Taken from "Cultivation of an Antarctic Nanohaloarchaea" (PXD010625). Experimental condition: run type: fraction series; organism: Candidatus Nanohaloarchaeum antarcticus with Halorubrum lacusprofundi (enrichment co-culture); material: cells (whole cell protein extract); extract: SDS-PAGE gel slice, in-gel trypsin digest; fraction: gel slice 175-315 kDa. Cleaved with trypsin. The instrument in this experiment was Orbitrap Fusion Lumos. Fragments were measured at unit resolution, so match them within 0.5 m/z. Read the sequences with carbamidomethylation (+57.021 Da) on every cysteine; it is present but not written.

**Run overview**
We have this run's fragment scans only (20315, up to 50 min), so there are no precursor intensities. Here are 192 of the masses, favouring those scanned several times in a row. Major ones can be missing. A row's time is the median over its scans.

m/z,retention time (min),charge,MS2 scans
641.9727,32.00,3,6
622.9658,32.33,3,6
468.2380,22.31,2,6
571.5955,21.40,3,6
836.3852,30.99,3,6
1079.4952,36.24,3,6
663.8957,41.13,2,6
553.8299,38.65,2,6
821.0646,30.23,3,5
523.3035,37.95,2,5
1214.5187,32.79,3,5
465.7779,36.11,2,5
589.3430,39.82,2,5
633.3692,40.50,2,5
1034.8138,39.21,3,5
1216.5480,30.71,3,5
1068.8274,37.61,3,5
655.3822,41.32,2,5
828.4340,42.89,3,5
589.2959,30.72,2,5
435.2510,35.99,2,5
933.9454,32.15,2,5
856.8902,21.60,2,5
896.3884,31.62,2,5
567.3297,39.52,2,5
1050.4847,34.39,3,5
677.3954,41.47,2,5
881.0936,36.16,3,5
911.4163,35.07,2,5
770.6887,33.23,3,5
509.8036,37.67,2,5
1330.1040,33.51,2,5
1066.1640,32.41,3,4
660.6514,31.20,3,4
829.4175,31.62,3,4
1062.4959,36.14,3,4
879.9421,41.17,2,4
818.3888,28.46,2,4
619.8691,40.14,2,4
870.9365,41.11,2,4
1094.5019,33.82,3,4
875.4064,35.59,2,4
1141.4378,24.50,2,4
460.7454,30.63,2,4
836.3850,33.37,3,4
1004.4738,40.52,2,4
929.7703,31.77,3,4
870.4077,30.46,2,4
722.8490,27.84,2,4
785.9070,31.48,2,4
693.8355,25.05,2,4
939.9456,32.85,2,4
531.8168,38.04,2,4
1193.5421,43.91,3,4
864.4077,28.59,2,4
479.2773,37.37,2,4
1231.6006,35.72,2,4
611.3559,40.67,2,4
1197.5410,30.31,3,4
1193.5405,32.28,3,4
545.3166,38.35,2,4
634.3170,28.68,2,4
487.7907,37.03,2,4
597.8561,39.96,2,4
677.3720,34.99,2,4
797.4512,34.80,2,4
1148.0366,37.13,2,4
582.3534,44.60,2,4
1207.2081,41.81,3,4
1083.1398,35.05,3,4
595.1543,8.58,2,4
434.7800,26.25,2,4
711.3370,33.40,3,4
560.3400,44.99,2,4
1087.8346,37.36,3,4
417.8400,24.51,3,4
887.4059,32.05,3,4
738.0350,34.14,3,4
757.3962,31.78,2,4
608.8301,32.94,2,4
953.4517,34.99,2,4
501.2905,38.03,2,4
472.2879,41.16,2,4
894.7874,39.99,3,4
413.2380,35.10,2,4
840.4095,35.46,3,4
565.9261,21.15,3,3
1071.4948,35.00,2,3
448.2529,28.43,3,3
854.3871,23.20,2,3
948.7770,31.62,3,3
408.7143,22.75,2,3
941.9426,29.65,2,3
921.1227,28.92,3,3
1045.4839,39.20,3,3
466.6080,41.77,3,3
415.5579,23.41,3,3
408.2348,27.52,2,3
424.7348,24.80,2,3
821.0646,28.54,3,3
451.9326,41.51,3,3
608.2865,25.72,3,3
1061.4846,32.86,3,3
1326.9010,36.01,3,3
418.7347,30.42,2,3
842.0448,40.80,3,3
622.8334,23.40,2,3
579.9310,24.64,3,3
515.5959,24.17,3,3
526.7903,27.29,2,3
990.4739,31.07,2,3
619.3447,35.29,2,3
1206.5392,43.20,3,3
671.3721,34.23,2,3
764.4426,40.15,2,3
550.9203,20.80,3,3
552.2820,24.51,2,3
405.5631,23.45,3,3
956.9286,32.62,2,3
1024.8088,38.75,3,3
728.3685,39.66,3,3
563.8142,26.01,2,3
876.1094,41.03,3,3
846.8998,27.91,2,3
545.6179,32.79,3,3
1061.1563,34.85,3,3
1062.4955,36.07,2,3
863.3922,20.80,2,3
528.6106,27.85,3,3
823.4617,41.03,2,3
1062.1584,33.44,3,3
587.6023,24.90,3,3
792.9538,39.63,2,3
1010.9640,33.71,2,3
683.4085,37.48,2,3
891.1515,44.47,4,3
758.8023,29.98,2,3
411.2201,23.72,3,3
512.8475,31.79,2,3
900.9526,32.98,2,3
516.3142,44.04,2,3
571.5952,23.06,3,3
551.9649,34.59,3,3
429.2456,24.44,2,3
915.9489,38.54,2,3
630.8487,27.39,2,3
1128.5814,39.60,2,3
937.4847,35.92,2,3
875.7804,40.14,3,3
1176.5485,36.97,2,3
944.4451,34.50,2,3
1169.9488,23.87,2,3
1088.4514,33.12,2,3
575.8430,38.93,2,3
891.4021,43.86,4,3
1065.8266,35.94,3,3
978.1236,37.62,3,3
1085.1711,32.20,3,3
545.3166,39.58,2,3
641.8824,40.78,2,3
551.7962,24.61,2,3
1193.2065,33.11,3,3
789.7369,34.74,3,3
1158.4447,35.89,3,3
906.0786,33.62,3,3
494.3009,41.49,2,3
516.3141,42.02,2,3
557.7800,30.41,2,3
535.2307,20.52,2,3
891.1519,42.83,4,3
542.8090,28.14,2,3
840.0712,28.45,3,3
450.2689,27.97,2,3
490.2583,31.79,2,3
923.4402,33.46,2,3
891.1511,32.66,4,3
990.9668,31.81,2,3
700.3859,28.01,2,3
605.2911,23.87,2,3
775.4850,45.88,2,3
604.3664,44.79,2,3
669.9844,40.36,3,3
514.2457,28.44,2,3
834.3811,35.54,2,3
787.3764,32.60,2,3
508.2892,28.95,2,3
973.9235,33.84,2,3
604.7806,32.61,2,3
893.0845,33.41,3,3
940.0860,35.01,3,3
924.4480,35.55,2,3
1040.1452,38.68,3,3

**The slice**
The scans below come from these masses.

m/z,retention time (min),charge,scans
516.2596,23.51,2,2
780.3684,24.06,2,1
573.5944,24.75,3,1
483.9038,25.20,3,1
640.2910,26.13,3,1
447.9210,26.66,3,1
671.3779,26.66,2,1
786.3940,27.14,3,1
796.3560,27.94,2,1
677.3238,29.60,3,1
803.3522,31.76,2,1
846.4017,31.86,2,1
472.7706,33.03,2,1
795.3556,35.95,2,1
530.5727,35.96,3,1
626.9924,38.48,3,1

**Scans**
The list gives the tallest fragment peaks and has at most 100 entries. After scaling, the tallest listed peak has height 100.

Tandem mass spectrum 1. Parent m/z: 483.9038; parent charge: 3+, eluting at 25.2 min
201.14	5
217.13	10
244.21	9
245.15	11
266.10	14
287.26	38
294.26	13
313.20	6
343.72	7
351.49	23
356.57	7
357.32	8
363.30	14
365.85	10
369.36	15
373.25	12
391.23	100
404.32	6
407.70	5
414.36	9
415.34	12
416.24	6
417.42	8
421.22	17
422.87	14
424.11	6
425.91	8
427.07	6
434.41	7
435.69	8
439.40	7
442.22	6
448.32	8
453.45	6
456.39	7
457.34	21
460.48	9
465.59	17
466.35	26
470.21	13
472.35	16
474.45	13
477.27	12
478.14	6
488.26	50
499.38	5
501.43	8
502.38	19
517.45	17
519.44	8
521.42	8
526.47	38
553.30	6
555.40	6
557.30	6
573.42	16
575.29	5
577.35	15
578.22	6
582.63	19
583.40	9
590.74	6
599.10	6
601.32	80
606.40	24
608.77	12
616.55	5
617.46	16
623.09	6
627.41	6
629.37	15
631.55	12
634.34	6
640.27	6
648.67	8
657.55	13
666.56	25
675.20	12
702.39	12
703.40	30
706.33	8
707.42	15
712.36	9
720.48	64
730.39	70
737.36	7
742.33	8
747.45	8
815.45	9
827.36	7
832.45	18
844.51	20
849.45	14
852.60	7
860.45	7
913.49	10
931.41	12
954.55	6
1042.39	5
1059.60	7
Marked peaks: 294.26 -> y2 | 391.23 -> y3 | 519.44 -> y4 | 606.40 -> y5 | 720.48 -> y6 | 849.45 -> y7 | 617.46 -> y10++ | 675.20 -> y11++ | 217.13 -> b2 | 373.25 -> b3 | 488.26 -> b4 | 601.32 -> b5 | 730.39 -> b6 | 365.85 -> b6++ | 844.51 -> b7 | 422.87 -> b7++ | 931.41 -> b8 | 466.35 -> b8++ | 703.40 -> y6-NH3 | 832.45 -> y7-NH3 | 470.21 -> b4-H2O | 712.36 -> b6-H2O | 827.36 -> b7-NH3 | 913.49 -> b8-H2O | 457.34 -> b8-H2O++
Candidate: TDRDLENSQPFK
Chance of being right: 0.99

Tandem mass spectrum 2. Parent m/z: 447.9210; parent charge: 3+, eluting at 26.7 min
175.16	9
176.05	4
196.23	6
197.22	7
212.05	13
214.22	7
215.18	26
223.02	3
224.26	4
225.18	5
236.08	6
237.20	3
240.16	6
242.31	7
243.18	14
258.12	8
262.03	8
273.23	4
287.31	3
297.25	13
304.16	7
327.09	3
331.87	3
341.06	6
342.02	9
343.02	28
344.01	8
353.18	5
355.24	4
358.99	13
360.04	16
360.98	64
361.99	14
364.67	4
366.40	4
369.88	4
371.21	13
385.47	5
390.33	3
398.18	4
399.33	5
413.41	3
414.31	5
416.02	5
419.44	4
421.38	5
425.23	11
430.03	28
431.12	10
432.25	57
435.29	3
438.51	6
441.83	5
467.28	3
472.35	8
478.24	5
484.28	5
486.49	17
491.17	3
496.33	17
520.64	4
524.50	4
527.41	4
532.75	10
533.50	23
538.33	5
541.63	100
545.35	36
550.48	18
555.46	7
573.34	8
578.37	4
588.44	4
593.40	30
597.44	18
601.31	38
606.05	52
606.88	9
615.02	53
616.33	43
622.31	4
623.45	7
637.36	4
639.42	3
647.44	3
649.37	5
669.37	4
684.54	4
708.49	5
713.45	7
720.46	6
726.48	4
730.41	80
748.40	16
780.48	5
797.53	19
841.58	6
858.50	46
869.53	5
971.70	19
Marked peaks: 175.16 -> y1 | 304.16 -> y2 | 432.25 -> y3 | 545.35 -> y4 | 616.33 -> y5 | 730.41 -> y6 | 858.50 -> y7 | 430.03 -> y7++ | 971.70 -> y8 | 486.49 -> y8++ | 550.48 -> y9++ | 615.02 -> y10++ | 243.18 -> b2 | 371.21 -> b3 | 484.28 -> b4 | 726.48 -> b6 | 797.53 -> b7 | 606.05 -> y10-H2O++ | 225.18 -> b2-H2O | 353.18 -> b3-H2O | 467.28 -> b4-NH3 | 215.18 -> a2
Candidate: LEQLKNALQER
Chance of being right: 0.99

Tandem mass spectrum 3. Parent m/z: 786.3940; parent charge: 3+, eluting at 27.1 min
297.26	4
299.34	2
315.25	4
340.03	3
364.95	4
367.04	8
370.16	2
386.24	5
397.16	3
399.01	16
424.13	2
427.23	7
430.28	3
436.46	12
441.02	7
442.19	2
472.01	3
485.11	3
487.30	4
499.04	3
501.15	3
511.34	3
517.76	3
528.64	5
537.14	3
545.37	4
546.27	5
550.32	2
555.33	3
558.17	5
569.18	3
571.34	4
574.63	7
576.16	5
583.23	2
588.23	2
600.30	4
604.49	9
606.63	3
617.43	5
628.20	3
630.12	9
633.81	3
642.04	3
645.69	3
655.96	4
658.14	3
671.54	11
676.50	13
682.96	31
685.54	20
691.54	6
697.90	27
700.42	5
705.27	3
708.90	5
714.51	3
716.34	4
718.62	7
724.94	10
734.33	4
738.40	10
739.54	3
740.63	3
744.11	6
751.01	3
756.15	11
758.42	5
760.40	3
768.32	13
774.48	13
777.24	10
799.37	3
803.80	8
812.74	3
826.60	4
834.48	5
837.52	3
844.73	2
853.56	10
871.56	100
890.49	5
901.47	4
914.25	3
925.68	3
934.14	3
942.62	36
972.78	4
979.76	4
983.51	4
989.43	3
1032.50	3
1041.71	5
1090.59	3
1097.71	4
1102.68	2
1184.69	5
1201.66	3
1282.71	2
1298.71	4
Marked peaks: 774.48 -> y7 | 871.56 -> y8 | 436.46 -> y8++ | 942.62 -> y9 | 1041.71 -> y10 | 315.25 -> b3 | 386.24 -> b4 | 853.56 -> y8-H2O or b9-NH3
Candidate: VTNAEGQAVSGTSNVAPGTEVNVR
Chance of being right: 0.90

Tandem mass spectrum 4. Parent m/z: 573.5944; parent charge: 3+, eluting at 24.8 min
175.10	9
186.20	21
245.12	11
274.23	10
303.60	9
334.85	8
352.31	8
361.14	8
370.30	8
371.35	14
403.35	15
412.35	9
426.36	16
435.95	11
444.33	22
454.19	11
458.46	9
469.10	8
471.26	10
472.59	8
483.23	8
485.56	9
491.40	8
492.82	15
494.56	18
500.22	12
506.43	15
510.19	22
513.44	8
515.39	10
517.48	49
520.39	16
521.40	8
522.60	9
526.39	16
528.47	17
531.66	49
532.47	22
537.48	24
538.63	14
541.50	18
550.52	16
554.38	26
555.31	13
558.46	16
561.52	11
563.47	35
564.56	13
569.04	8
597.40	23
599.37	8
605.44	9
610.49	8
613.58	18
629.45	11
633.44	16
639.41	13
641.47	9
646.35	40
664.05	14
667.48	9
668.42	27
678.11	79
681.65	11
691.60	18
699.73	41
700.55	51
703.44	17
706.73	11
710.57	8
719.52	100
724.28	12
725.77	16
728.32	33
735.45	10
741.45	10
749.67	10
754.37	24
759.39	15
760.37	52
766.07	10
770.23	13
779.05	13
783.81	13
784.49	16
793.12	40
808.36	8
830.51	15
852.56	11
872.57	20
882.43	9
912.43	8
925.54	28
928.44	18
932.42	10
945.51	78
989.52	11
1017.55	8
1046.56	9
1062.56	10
Marked peaks: 561.52 -> y10++ | 371.35 -> b3 | 186.20 -> b3++ | 597.40 -> b5 | 668.42 -> b6 | 334.85 -> b6++ | 370.30 -> b7++ | 925.54 -> b9 | 1062.56 -> b10 | 531.66 -> b10++ | 613.58 -> b11++ | 678.11 -> b12++ | 728.32 -> b13++ | 361.14 -> b7-H2O++ | 719.52 -> b13-H2O++ | 793.12 -> b14++ or y6
Candidate: TRLPEAAGEHYETED via the M+1 peak
Chance of being right: 0.99

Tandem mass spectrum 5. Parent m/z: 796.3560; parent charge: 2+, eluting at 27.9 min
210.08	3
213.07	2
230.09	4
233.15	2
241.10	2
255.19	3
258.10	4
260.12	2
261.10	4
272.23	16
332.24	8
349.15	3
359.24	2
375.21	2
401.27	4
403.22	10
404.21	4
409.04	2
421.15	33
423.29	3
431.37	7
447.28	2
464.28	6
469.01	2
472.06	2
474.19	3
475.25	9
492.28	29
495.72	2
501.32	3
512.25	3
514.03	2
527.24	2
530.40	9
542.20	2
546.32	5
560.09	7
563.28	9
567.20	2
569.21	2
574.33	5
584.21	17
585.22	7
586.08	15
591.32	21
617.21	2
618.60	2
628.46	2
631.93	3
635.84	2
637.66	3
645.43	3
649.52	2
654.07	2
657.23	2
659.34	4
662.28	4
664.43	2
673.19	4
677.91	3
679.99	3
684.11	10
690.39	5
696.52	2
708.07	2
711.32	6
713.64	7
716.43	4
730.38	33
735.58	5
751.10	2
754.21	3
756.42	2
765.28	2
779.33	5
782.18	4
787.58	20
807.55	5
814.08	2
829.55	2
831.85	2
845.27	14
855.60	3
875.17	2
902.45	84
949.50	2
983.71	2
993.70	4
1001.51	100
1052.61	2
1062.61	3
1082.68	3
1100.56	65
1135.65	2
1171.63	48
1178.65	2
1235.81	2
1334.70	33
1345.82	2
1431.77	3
Marked peaks: 272.23 -> y2 | 401.27 -> y3 | 530.40 -> y4 | 659.34 -> y5 | 730.38 -> y6 | 845.27 -> y7 | 423.29 -> y7++ | 902.45 -> y8 | 1001.51 -> y9 | 501.32 -> y9++ | 1100.56 -> y10 | 1171.63 -> y11 | 1334.70 -> y12 | 1431.77 -> y13 | 716.43 -> y13++ | 258.10 -> b2 | 421.15 -> b3 | 492.28 -> b4 | 591.32 -> b5 | 690.39 -> b6 | 1062.61 -> b10 | 255.19 -> y2-NH3 | 403.22 -> b3-H2O | 474.19 -> b4-H2O | 475.25 -> b4-NH3 | 230.09 -> a2 | 464.28 -> a4 | 563.28 -> a5 | 787.58 -> p-H2O++
Candidate: CPYAVVGDAEEEPR
Chance of being right: 0.99

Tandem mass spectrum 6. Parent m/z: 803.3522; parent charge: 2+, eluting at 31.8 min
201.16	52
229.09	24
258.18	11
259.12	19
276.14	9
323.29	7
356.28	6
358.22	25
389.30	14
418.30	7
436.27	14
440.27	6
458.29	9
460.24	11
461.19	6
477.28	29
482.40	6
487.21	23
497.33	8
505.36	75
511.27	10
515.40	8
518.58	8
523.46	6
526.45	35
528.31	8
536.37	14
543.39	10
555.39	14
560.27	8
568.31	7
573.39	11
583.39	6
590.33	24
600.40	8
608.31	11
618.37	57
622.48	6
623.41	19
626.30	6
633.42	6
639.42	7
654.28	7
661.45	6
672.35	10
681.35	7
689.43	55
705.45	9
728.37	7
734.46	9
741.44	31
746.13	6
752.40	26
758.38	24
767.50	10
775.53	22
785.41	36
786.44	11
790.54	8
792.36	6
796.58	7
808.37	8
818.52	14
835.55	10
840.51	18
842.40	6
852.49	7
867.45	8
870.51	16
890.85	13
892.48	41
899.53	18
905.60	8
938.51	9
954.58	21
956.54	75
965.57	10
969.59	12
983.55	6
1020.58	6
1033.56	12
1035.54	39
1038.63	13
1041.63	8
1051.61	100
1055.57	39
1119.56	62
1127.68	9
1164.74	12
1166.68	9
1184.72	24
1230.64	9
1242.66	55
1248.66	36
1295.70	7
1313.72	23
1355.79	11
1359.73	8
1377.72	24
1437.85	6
Marked peaks: 276.14 -> y2 | 389.30 -> y3 | 536.37 -> y4 | 623.41 -> y5 | 752.40 -> y6 | 899.53 -> y7 | 956.54 -> y8 | 1119.56 -> y9 | 560.27 -> y9++ | 1248.66 -> y10 | 1377.72 -> y11 | 689.43 -> y11++ | 746.13 -> y12++ | 229.09 -> b2 | 358.22 -> b3 | 487.21 -> b4 | 983.55 -> b8 | 258.18 -> y2-H2O | 734.46 -> y6-H2O | 938.51 -> y8-H2O | 1230.64 -> y10-H2O | 201.16 -> a2 | 622.48 -> a5
Candidate: DIEEYGM(+15.99)ESFIEK
Chance of being right: 0.99

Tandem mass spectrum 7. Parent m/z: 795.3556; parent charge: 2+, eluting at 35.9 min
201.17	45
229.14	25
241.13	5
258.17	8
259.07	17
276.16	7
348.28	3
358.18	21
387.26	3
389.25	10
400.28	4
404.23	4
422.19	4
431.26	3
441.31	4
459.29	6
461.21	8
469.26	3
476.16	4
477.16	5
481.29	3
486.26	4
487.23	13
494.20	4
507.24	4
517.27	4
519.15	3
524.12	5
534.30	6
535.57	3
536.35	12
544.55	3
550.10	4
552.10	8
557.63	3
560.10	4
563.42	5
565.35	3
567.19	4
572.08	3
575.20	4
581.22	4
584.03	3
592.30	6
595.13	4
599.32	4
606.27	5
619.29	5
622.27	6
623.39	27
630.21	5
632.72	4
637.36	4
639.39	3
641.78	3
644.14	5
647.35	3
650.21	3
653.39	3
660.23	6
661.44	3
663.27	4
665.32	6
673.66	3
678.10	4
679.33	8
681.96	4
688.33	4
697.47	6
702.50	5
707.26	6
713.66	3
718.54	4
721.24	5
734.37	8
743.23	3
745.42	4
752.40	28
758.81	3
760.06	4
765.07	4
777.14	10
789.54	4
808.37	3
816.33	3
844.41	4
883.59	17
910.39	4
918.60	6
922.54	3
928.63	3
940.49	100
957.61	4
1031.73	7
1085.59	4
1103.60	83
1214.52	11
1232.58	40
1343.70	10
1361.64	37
Compared with scan 6, the neutral mass is about 15.99 Da lighter. The peaks in common include that scan's b2, b3, b4, y2, y3, y4, y5 and y6. Shifted by that mass: scan 6's y7 to 883.59, y8 to 940.49, y9 to 1103.60, y10 to 1232.58, y11 to 1361.64.
Marked peaks: 276.16 -> y2 | 389.25 -> y3 | 536.35 -> y4 | 623.39 -> y5 | 752.40 -> y6 | 883.59 -> y7 | 940.49 -> y8 | 1103.60 -> y9 | 1232.58 -> y10 | 1361.64 -> y11 | 229.14 -> b2 | 358.18 -> b3 | 487.23 -> b4 | 650.21 -> b5 | 707.26 -> b6 | 258.17 -> y2-H2O | 259.07 -> y2-NH3 | 734.37 -> y6-H2O | 922.54 -> y8-H2O | 1085.59 -> y9-H2O | 1214.52 -> y10-H2O | 1343.70 -> y11-H2O | 469.26 -> b4-H2O | 201.17 -> a2 | 459.29 -> a4 | 622.27 -> a5 | 679.33 -> a6
Candidate: DIEEYGMESFIEK
Chance of being right: 0.99

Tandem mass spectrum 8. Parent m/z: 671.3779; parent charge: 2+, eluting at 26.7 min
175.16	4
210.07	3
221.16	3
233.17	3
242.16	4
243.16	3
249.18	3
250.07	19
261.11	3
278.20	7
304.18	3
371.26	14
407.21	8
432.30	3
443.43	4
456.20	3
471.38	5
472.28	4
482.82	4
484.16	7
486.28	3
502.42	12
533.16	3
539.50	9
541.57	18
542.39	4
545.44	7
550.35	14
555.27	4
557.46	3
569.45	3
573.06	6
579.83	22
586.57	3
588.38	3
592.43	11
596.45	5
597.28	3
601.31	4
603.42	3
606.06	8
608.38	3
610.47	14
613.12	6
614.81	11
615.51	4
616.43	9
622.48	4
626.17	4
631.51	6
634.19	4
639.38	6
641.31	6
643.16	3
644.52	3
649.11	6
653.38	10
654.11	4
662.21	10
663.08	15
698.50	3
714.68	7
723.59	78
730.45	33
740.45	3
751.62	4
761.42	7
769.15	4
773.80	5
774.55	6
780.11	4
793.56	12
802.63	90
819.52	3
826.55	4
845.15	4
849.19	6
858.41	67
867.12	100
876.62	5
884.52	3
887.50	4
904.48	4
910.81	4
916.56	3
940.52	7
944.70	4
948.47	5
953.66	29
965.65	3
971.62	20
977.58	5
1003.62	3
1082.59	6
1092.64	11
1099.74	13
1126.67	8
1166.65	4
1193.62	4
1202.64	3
Same neutral mass as scan 2, in a different charge state and at about the same time. Recurring here: scan 2's y3, y4, y5, y6, y7, y8, y9++ and y10++.
Marked peaks: 175.16 -> y1 | 304.18 -> y2 | 432.30 -> y3 | 545.44 -> y4 | 616.43 -> y5 | 730.45 -> y6 | 858.41 -> y7 | 971.62 -> y8 | 1099.74 -> y9 | 550.35 -> y9++ | 614.81 -> y10++ | 371.26 -> b3 | 953.66 -> y8-H2O | 541.57 -> y9-H2O++ | 606.06 -> y10-H2O++ | 698.50 -> a6 | 662.21 -> p-H2O++
Candidate: LEQLKNALQER
Chance of being right: 0.99

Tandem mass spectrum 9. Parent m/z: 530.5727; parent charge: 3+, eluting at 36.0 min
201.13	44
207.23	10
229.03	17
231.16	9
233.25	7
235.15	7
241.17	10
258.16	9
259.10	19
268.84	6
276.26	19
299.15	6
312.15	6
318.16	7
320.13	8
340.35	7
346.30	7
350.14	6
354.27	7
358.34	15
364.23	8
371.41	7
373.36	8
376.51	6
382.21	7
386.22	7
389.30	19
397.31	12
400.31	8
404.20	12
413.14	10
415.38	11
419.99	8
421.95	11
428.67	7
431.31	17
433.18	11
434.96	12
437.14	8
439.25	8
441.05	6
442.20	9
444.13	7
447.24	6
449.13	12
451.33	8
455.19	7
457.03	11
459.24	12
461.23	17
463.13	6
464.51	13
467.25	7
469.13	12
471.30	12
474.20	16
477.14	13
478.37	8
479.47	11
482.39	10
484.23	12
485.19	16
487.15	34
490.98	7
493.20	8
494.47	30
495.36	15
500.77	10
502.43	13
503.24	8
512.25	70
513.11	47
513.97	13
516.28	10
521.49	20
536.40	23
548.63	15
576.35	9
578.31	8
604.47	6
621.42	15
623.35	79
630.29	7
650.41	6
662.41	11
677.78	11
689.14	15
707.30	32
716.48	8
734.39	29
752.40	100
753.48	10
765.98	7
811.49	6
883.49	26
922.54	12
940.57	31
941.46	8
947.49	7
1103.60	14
Same neutral mass as scan 7, in a different charge state and at about the same time. Shared peaks include scan 7's y2, y3, y4, y5, y6, y7, y8 and y9.
Marked peaks: 276.26 -> y2 | 389.30 -> y3 | 536.40 -> y4 | 268.84 -> y4++ | 623.35 -> y5 | 752.40 -> y6 | 883.49 -> y7 | 442.20 -> y7++ | 940.57 -> y8 | 1103.60 -> y9 | 229.03 -> b2 | 358.34 -> b3 | 487.15 -> b4 | 650.41 -> b5 | 707.30 -> b6 | 354.27 -> b6++ | 419.99 -> b7++ | 484.23 -> b8++ | 258.16 -> y2-H2O | 201.13 -> a2 | 753.48 -> y6 iso1 | 941.46 -> y8 iso1
Candidate: DIEEYGMESFIEK
Chance of being right: 0.99

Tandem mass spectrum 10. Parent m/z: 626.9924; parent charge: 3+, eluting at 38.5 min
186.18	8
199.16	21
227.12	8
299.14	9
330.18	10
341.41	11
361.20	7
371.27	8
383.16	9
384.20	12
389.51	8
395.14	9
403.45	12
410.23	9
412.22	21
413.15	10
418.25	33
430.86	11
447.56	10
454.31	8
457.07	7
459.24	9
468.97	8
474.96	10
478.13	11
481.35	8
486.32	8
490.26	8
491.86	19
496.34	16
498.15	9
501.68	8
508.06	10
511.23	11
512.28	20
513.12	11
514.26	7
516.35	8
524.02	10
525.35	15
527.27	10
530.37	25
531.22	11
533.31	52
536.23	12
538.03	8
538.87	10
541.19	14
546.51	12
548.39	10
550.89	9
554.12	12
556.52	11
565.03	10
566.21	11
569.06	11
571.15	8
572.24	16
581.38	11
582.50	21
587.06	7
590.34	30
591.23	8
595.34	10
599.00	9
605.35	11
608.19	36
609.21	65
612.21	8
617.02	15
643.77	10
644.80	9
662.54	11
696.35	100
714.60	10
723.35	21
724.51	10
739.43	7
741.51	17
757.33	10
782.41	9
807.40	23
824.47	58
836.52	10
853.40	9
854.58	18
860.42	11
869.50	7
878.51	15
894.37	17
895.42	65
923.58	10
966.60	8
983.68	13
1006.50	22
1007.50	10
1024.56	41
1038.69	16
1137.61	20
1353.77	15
Marked peaks: 361.20 -> y3 | 418.25 -> y4 | 533.31 -> y5 | 696.35 -> y6 | 824.47 -> y7 | 895.42 -> y8 | 1024.56 -> y9 | 1137.61 -> y10 | 1353.77 -> y12 | 227.12 -> b2 | 412.22 -> b4 | 525.35 -> b5 | 741.51 -> b7 | 854.58 -> b8 | 983.68 -> b9 | 807.40 -> y7-NH3 | 595.34 -> b6-NH3 | 836.52 -> b8-H2O
Candidate: LINALSELEAQYDGSVR via the M+1 peak
Chance of being right: 0.99

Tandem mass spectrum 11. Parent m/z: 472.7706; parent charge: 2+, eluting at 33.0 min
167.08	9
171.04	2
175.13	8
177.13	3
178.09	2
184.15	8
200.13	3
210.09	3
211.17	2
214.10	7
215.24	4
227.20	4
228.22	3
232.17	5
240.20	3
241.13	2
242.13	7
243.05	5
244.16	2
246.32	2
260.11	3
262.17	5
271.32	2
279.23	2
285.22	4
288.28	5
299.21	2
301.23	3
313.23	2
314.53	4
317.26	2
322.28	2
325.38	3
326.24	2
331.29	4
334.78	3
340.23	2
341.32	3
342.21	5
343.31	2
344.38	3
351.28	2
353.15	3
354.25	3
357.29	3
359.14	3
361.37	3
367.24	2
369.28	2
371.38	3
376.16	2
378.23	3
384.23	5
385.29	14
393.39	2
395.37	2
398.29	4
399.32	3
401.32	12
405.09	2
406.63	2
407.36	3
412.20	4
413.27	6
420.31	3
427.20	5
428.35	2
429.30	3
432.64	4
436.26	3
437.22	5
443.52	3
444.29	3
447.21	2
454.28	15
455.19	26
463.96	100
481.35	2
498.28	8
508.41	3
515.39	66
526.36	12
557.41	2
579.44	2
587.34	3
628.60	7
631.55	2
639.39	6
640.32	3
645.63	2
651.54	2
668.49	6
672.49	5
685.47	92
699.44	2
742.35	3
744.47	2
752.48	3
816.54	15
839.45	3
Marked peaks: 175.13 -> y1 | 288.28 -> y2 | 401.32 -> y3 | 515.39 -> y4 | 685.47 -> y6 | 816.54 -> y7 | 260.11 -> b2 | 317.26 -> b3 | 668.49 -> y6-NH3 | 242.13 -> b2-H2O | 299.21 -> b3-H2O | 412.20 -> b4-H2O | 413.27 -> b4-NH3 | 526.36 -> b5-H2O | 639.39 -> b6-H2O | 752.48 -> b7-H2O | 232.17 -> a2 | 463.96 -> p-H2O++
Candidate: QMGINLLR
Chance of being right: 0.99

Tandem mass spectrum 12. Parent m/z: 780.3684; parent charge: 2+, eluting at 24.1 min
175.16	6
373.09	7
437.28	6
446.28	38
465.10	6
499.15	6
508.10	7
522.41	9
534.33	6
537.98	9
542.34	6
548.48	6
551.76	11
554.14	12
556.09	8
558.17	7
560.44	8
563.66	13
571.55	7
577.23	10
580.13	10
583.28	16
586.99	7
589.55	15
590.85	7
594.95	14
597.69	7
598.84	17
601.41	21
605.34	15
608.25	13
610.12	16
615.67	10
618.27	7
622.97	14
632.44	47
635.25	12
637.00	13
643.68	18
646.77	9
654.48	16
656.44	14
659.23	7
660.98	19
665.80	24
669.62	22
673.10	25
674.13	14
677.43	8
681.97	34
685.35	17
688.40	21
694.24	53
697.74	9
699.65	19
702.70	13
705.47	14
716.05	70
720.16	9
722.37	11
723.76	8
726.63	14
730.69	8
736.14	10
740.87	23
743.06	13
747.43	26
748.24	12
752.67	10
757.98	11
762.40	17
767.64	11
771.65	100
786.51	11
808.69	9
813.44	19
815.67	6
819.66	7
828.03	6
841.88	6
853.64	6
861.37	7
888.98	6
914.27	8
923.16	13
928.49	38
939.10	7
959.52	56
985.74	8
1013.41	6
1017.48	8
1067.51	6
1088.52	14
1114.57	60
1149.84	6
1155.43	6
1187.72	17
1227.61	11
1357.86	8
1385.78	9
Marked peaks: 175.16 -> y1 | 446.28 -> y4 | 632.44 -> y6 | 747.43 -> y7 | 959.52 -> y9 | 1088.52 -> y10 | 1187.72 -> y11 | 716.05 -> y13++ | 601.41 -> b5 | 813.44 -> b7 | 928.49 -> b8 | 1114.57 -> b10 | 1227.61 -> b11 | 1385.78 -> b13 | 583.28 -> b5-H2O | 771.65 -> p-H2O++ | 748.24 -> y7 iso1
Candidate: ESRVEPDDADLSAR
Chance of being right: 0.99

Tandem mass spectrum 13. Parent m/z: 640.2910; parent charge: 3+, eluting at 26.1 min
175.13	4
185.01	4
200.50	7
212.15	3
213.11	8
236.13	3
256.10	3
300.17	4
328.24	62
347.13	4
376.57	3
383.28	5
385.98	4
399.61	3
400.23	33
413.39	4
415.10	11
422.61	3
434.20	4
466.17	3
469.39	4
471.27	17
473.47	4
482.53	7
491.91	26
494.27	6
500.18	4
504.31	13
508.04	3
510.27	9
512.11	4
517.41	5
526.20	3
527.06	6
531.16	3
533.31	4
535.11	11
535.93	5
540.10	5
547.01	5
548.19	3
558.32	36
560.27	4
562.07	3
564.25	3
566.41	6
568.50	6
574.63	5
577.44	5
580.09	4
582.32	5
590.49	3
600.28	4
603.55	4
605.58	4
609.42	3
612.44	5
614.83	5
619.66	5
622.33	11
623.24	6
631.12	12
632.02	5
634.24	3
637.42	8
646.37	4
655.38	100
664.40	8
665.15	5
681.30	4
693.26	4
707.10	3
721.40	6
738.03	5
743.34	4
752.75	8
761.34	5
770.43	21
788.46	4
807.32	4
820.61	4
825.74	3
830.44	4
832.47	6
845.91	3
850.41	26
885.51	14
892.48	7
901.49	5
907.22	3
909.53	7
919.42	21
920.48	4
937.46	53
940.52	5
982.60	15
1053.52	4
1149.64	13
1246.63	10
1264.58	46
Marked peaks: 175.13 -> y1 | 400.23 -> y4 | 471.27 -> y5 | 558.32 -> y6 | 655.38 -> y7 | 328.24 -> y7++ | 770.43 -> y8 | 885.51 -> y9 | 982.60 -> y10 | 491.91 -> y10++ | 535.11 -> y11++ | 504.31 -> b4 | 664.40 -> b5 | 721.40 -> b6 | 850.41 -> b7 | 937.46 -> b8 | 1149.64 -> b10 | 1264.58 -> b11 | 681.30 -> b12++ | 383.28 -> y4-NH3 | 637.42 -> y7-H2O | 646.37 -> b5-H2O | 919.42 -> b8-H2O | 1246.63 -> b11-H2O
Candidate: KFEVCGESPDDPSAPGAR
Chance of being right: 0.99

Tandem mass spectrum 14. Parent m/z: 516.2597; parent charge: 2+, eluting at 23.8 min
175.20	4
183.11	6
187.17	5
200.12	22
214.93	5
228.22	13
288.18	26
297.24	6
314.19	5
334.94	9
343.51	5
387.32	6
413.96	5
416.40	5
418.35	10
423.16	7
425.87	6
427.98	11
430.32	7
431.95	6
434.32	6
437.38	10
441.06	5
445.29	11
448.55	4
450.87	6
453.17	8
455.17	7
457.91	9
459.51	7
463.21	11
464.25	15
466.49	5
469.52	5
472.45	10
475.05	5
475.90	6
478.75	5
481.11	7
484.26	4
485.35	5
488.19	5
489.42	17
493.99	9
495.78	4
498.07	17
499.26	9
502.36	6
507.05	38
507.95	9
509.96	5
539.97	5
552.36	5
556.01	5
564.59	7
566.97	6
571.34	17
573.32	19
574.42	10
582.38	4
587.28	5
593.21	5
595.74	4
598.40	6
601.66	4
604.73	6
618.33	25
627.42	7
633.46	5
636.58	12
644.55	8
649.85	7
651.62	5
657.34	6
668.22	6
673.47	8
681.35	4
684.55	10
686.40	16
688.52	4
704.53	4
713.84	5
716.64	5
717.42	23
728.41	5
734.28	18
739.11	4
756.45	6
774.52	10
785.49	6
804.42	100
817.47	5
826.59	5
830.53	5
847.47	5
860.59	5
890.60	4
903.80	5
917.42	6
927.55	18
Marked peaks: 175.20 -> y1 | 418.35 -> y4 | 489.42 -> y5 | 618.33 -> y6 | 717.42 -> y7 | 804.42 -> y8 | 228.22 -> b2 | 728.41 -> b8 | 297.24 -> b3-H2O | 200.12 -> a2 | 507.05 -> p-H2O++
Candidate: NLSVEAGGER
Chance of being right: 0.99

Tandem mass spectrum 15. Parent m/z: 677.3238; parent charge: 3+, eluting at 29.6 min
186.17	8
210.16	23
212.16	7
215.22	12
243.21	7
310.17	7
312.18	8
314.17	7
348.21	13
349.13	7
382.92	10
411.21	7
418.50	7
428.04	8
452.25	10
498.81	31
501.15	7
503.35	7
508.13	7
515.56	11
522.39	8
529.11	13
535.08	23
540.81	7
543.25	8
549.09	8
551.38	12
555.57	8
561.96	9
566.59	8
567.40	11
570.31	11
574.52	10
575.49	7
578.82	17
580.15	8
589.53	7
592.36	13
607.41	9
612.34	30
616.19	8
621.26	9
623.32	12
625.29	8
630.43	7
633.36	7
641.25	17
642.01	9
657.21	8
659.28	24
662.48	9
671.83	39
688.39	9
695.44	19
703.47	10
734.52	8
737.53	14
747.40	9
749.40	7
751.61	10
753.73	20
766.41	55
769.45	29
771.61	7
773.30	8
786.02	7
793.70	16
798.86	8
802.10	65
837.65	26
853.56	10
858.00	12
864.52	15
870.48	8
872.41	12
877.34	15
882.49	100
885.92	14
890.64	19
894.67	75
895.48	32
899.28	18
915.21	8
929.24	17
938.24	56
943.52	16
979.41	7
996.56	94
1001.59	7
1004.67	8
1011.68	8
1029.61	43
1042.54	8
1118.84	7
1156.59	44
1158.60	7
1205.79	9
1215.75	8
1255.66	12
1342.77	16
Marked peaks: 551.38 -> y5 | 899.28 -> y8 | 996.56 -> y9 | 498.81 -> y9++ | 1156.59 -> y10 | 578.82 -> y10++ | 1255.66 -> y11 | 753.73 -> y13++ | 535.08 -> y14+++ | 894.67 -> y16++ | 243.21 -> b2 | 314.17 -> b3 | 428.04 -> b4 | 979.41 -> y9-NH3 | 411.21 -> b4-NH3 | 508.13 -> b5-NH3 | 671.83 -> y12++ or b12++ | 688.39 -> y6 or b6 | 802.10 -> y14++ or y7 | 1342.77 -> y12 or b12
Candidate: ELANPYSVCPPNHGFTAR
Chance of being right: 0.99

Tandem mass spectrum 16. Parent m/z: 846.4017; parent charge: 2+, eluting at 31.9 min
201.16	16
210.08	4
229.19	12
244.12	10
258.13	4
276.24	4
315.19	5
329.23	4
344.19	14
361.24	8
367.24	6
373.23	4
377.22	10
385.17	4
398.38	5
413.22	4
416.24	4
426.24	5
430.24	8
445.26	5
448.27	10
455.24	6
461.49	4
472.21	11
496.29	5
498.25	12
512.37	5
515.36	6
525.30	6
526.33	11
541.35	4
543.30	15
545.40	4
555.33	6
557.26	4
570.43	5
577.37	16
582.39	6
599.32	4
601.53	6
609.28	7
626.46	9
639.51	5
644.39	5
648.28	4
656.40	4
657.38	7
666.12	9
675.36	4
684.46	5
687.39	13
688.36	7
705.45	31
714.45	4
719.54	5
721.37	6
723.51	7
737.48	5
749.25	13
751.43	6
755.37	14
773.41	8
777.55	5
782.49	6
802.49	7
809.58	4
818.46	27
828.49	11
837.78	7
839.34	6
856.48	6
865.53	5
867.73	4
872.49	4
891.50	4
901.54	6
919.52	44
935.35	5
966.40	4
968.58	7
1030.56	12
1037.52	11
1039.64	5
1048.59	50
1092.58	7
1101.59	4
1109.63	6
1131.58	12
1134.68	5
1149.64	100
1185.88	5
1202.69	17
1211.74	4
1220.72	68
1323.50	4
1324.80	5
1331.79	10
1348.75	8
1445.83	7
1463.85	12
Marked peaks: 276.24 -> y2 | 377.22 -> y3 | 448.27 -> y4 | 577.37 -> y5 | 705.45 -> y6 | 818.46 -> y7 | 919.52 -> y8 | 1048.59 -> y9 | 1149.64 -> y10 | 1220.72 -> y11 | 1348.75 -> y12 | 1463.85 -> y13 | 229.19 -> b2 | 344.19 -> b3 | 472.21 -> b4 | 543.30 -> b5 | 644.39 -> b6 | 773.41 -> b7 | 258.13 -> y2-H2O | 430.24 -> y4-H2O | 687.39 -> y6-H2O | 901.54 -> y8-H2O | 1030.56 -> y9-H2O | 1131.58 -> y10-H2O | 1202.69 -> y11-H2O | 1331.79 -> y12-NH3 | 666.12 -> y12-H2O++ | 1445.83 -> y13-H2O | 455.24 -> b4-NH3 | 525.30 -> b5-H2O | 526.33 -> b5-NH3 | 626.46 -> b6-H2O | 755.37 -> b7-H2O | 856.48 -> b8-H2O | 201.16 -> a2 | 515.36 -> a5
Candidate: DLDQATETIQEATEK
Chance of being right: 0.99

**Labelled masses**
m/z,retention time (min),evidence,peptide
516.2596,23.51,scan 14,NLSVEAGGER
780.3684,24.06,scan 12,ESRVEPDDADLSAR
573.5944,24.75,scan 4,TRLPEAAGEHYETED via the M+1 peak
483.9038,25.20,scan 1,TDRDLENSQPFK
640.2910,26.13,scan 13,KFEVCGESPDDPSAPGAR
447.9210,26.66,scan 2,LEQLKNALQER
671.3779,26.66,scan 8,LEQLKNALQER
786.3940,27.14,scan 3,VTNAEGQAVSGTSNVAPGTEVNVR
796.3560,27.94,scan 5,CPYAVVGDAEEEPR
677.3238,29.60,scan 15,ELANPYSVCPPNHGFTAR
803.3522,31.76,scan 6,DIEEYGM(+15.99)ESFIEK
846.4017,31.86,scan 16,DLDQATETIQEATEK
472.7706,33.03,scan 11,QMGINLLR
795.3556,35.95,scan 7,DIEEYGMESFIEK
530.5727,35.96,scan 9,DIEEYGMESFIEK
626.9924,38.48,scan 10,LINALSELEAQYDGSVR via the M+1 peak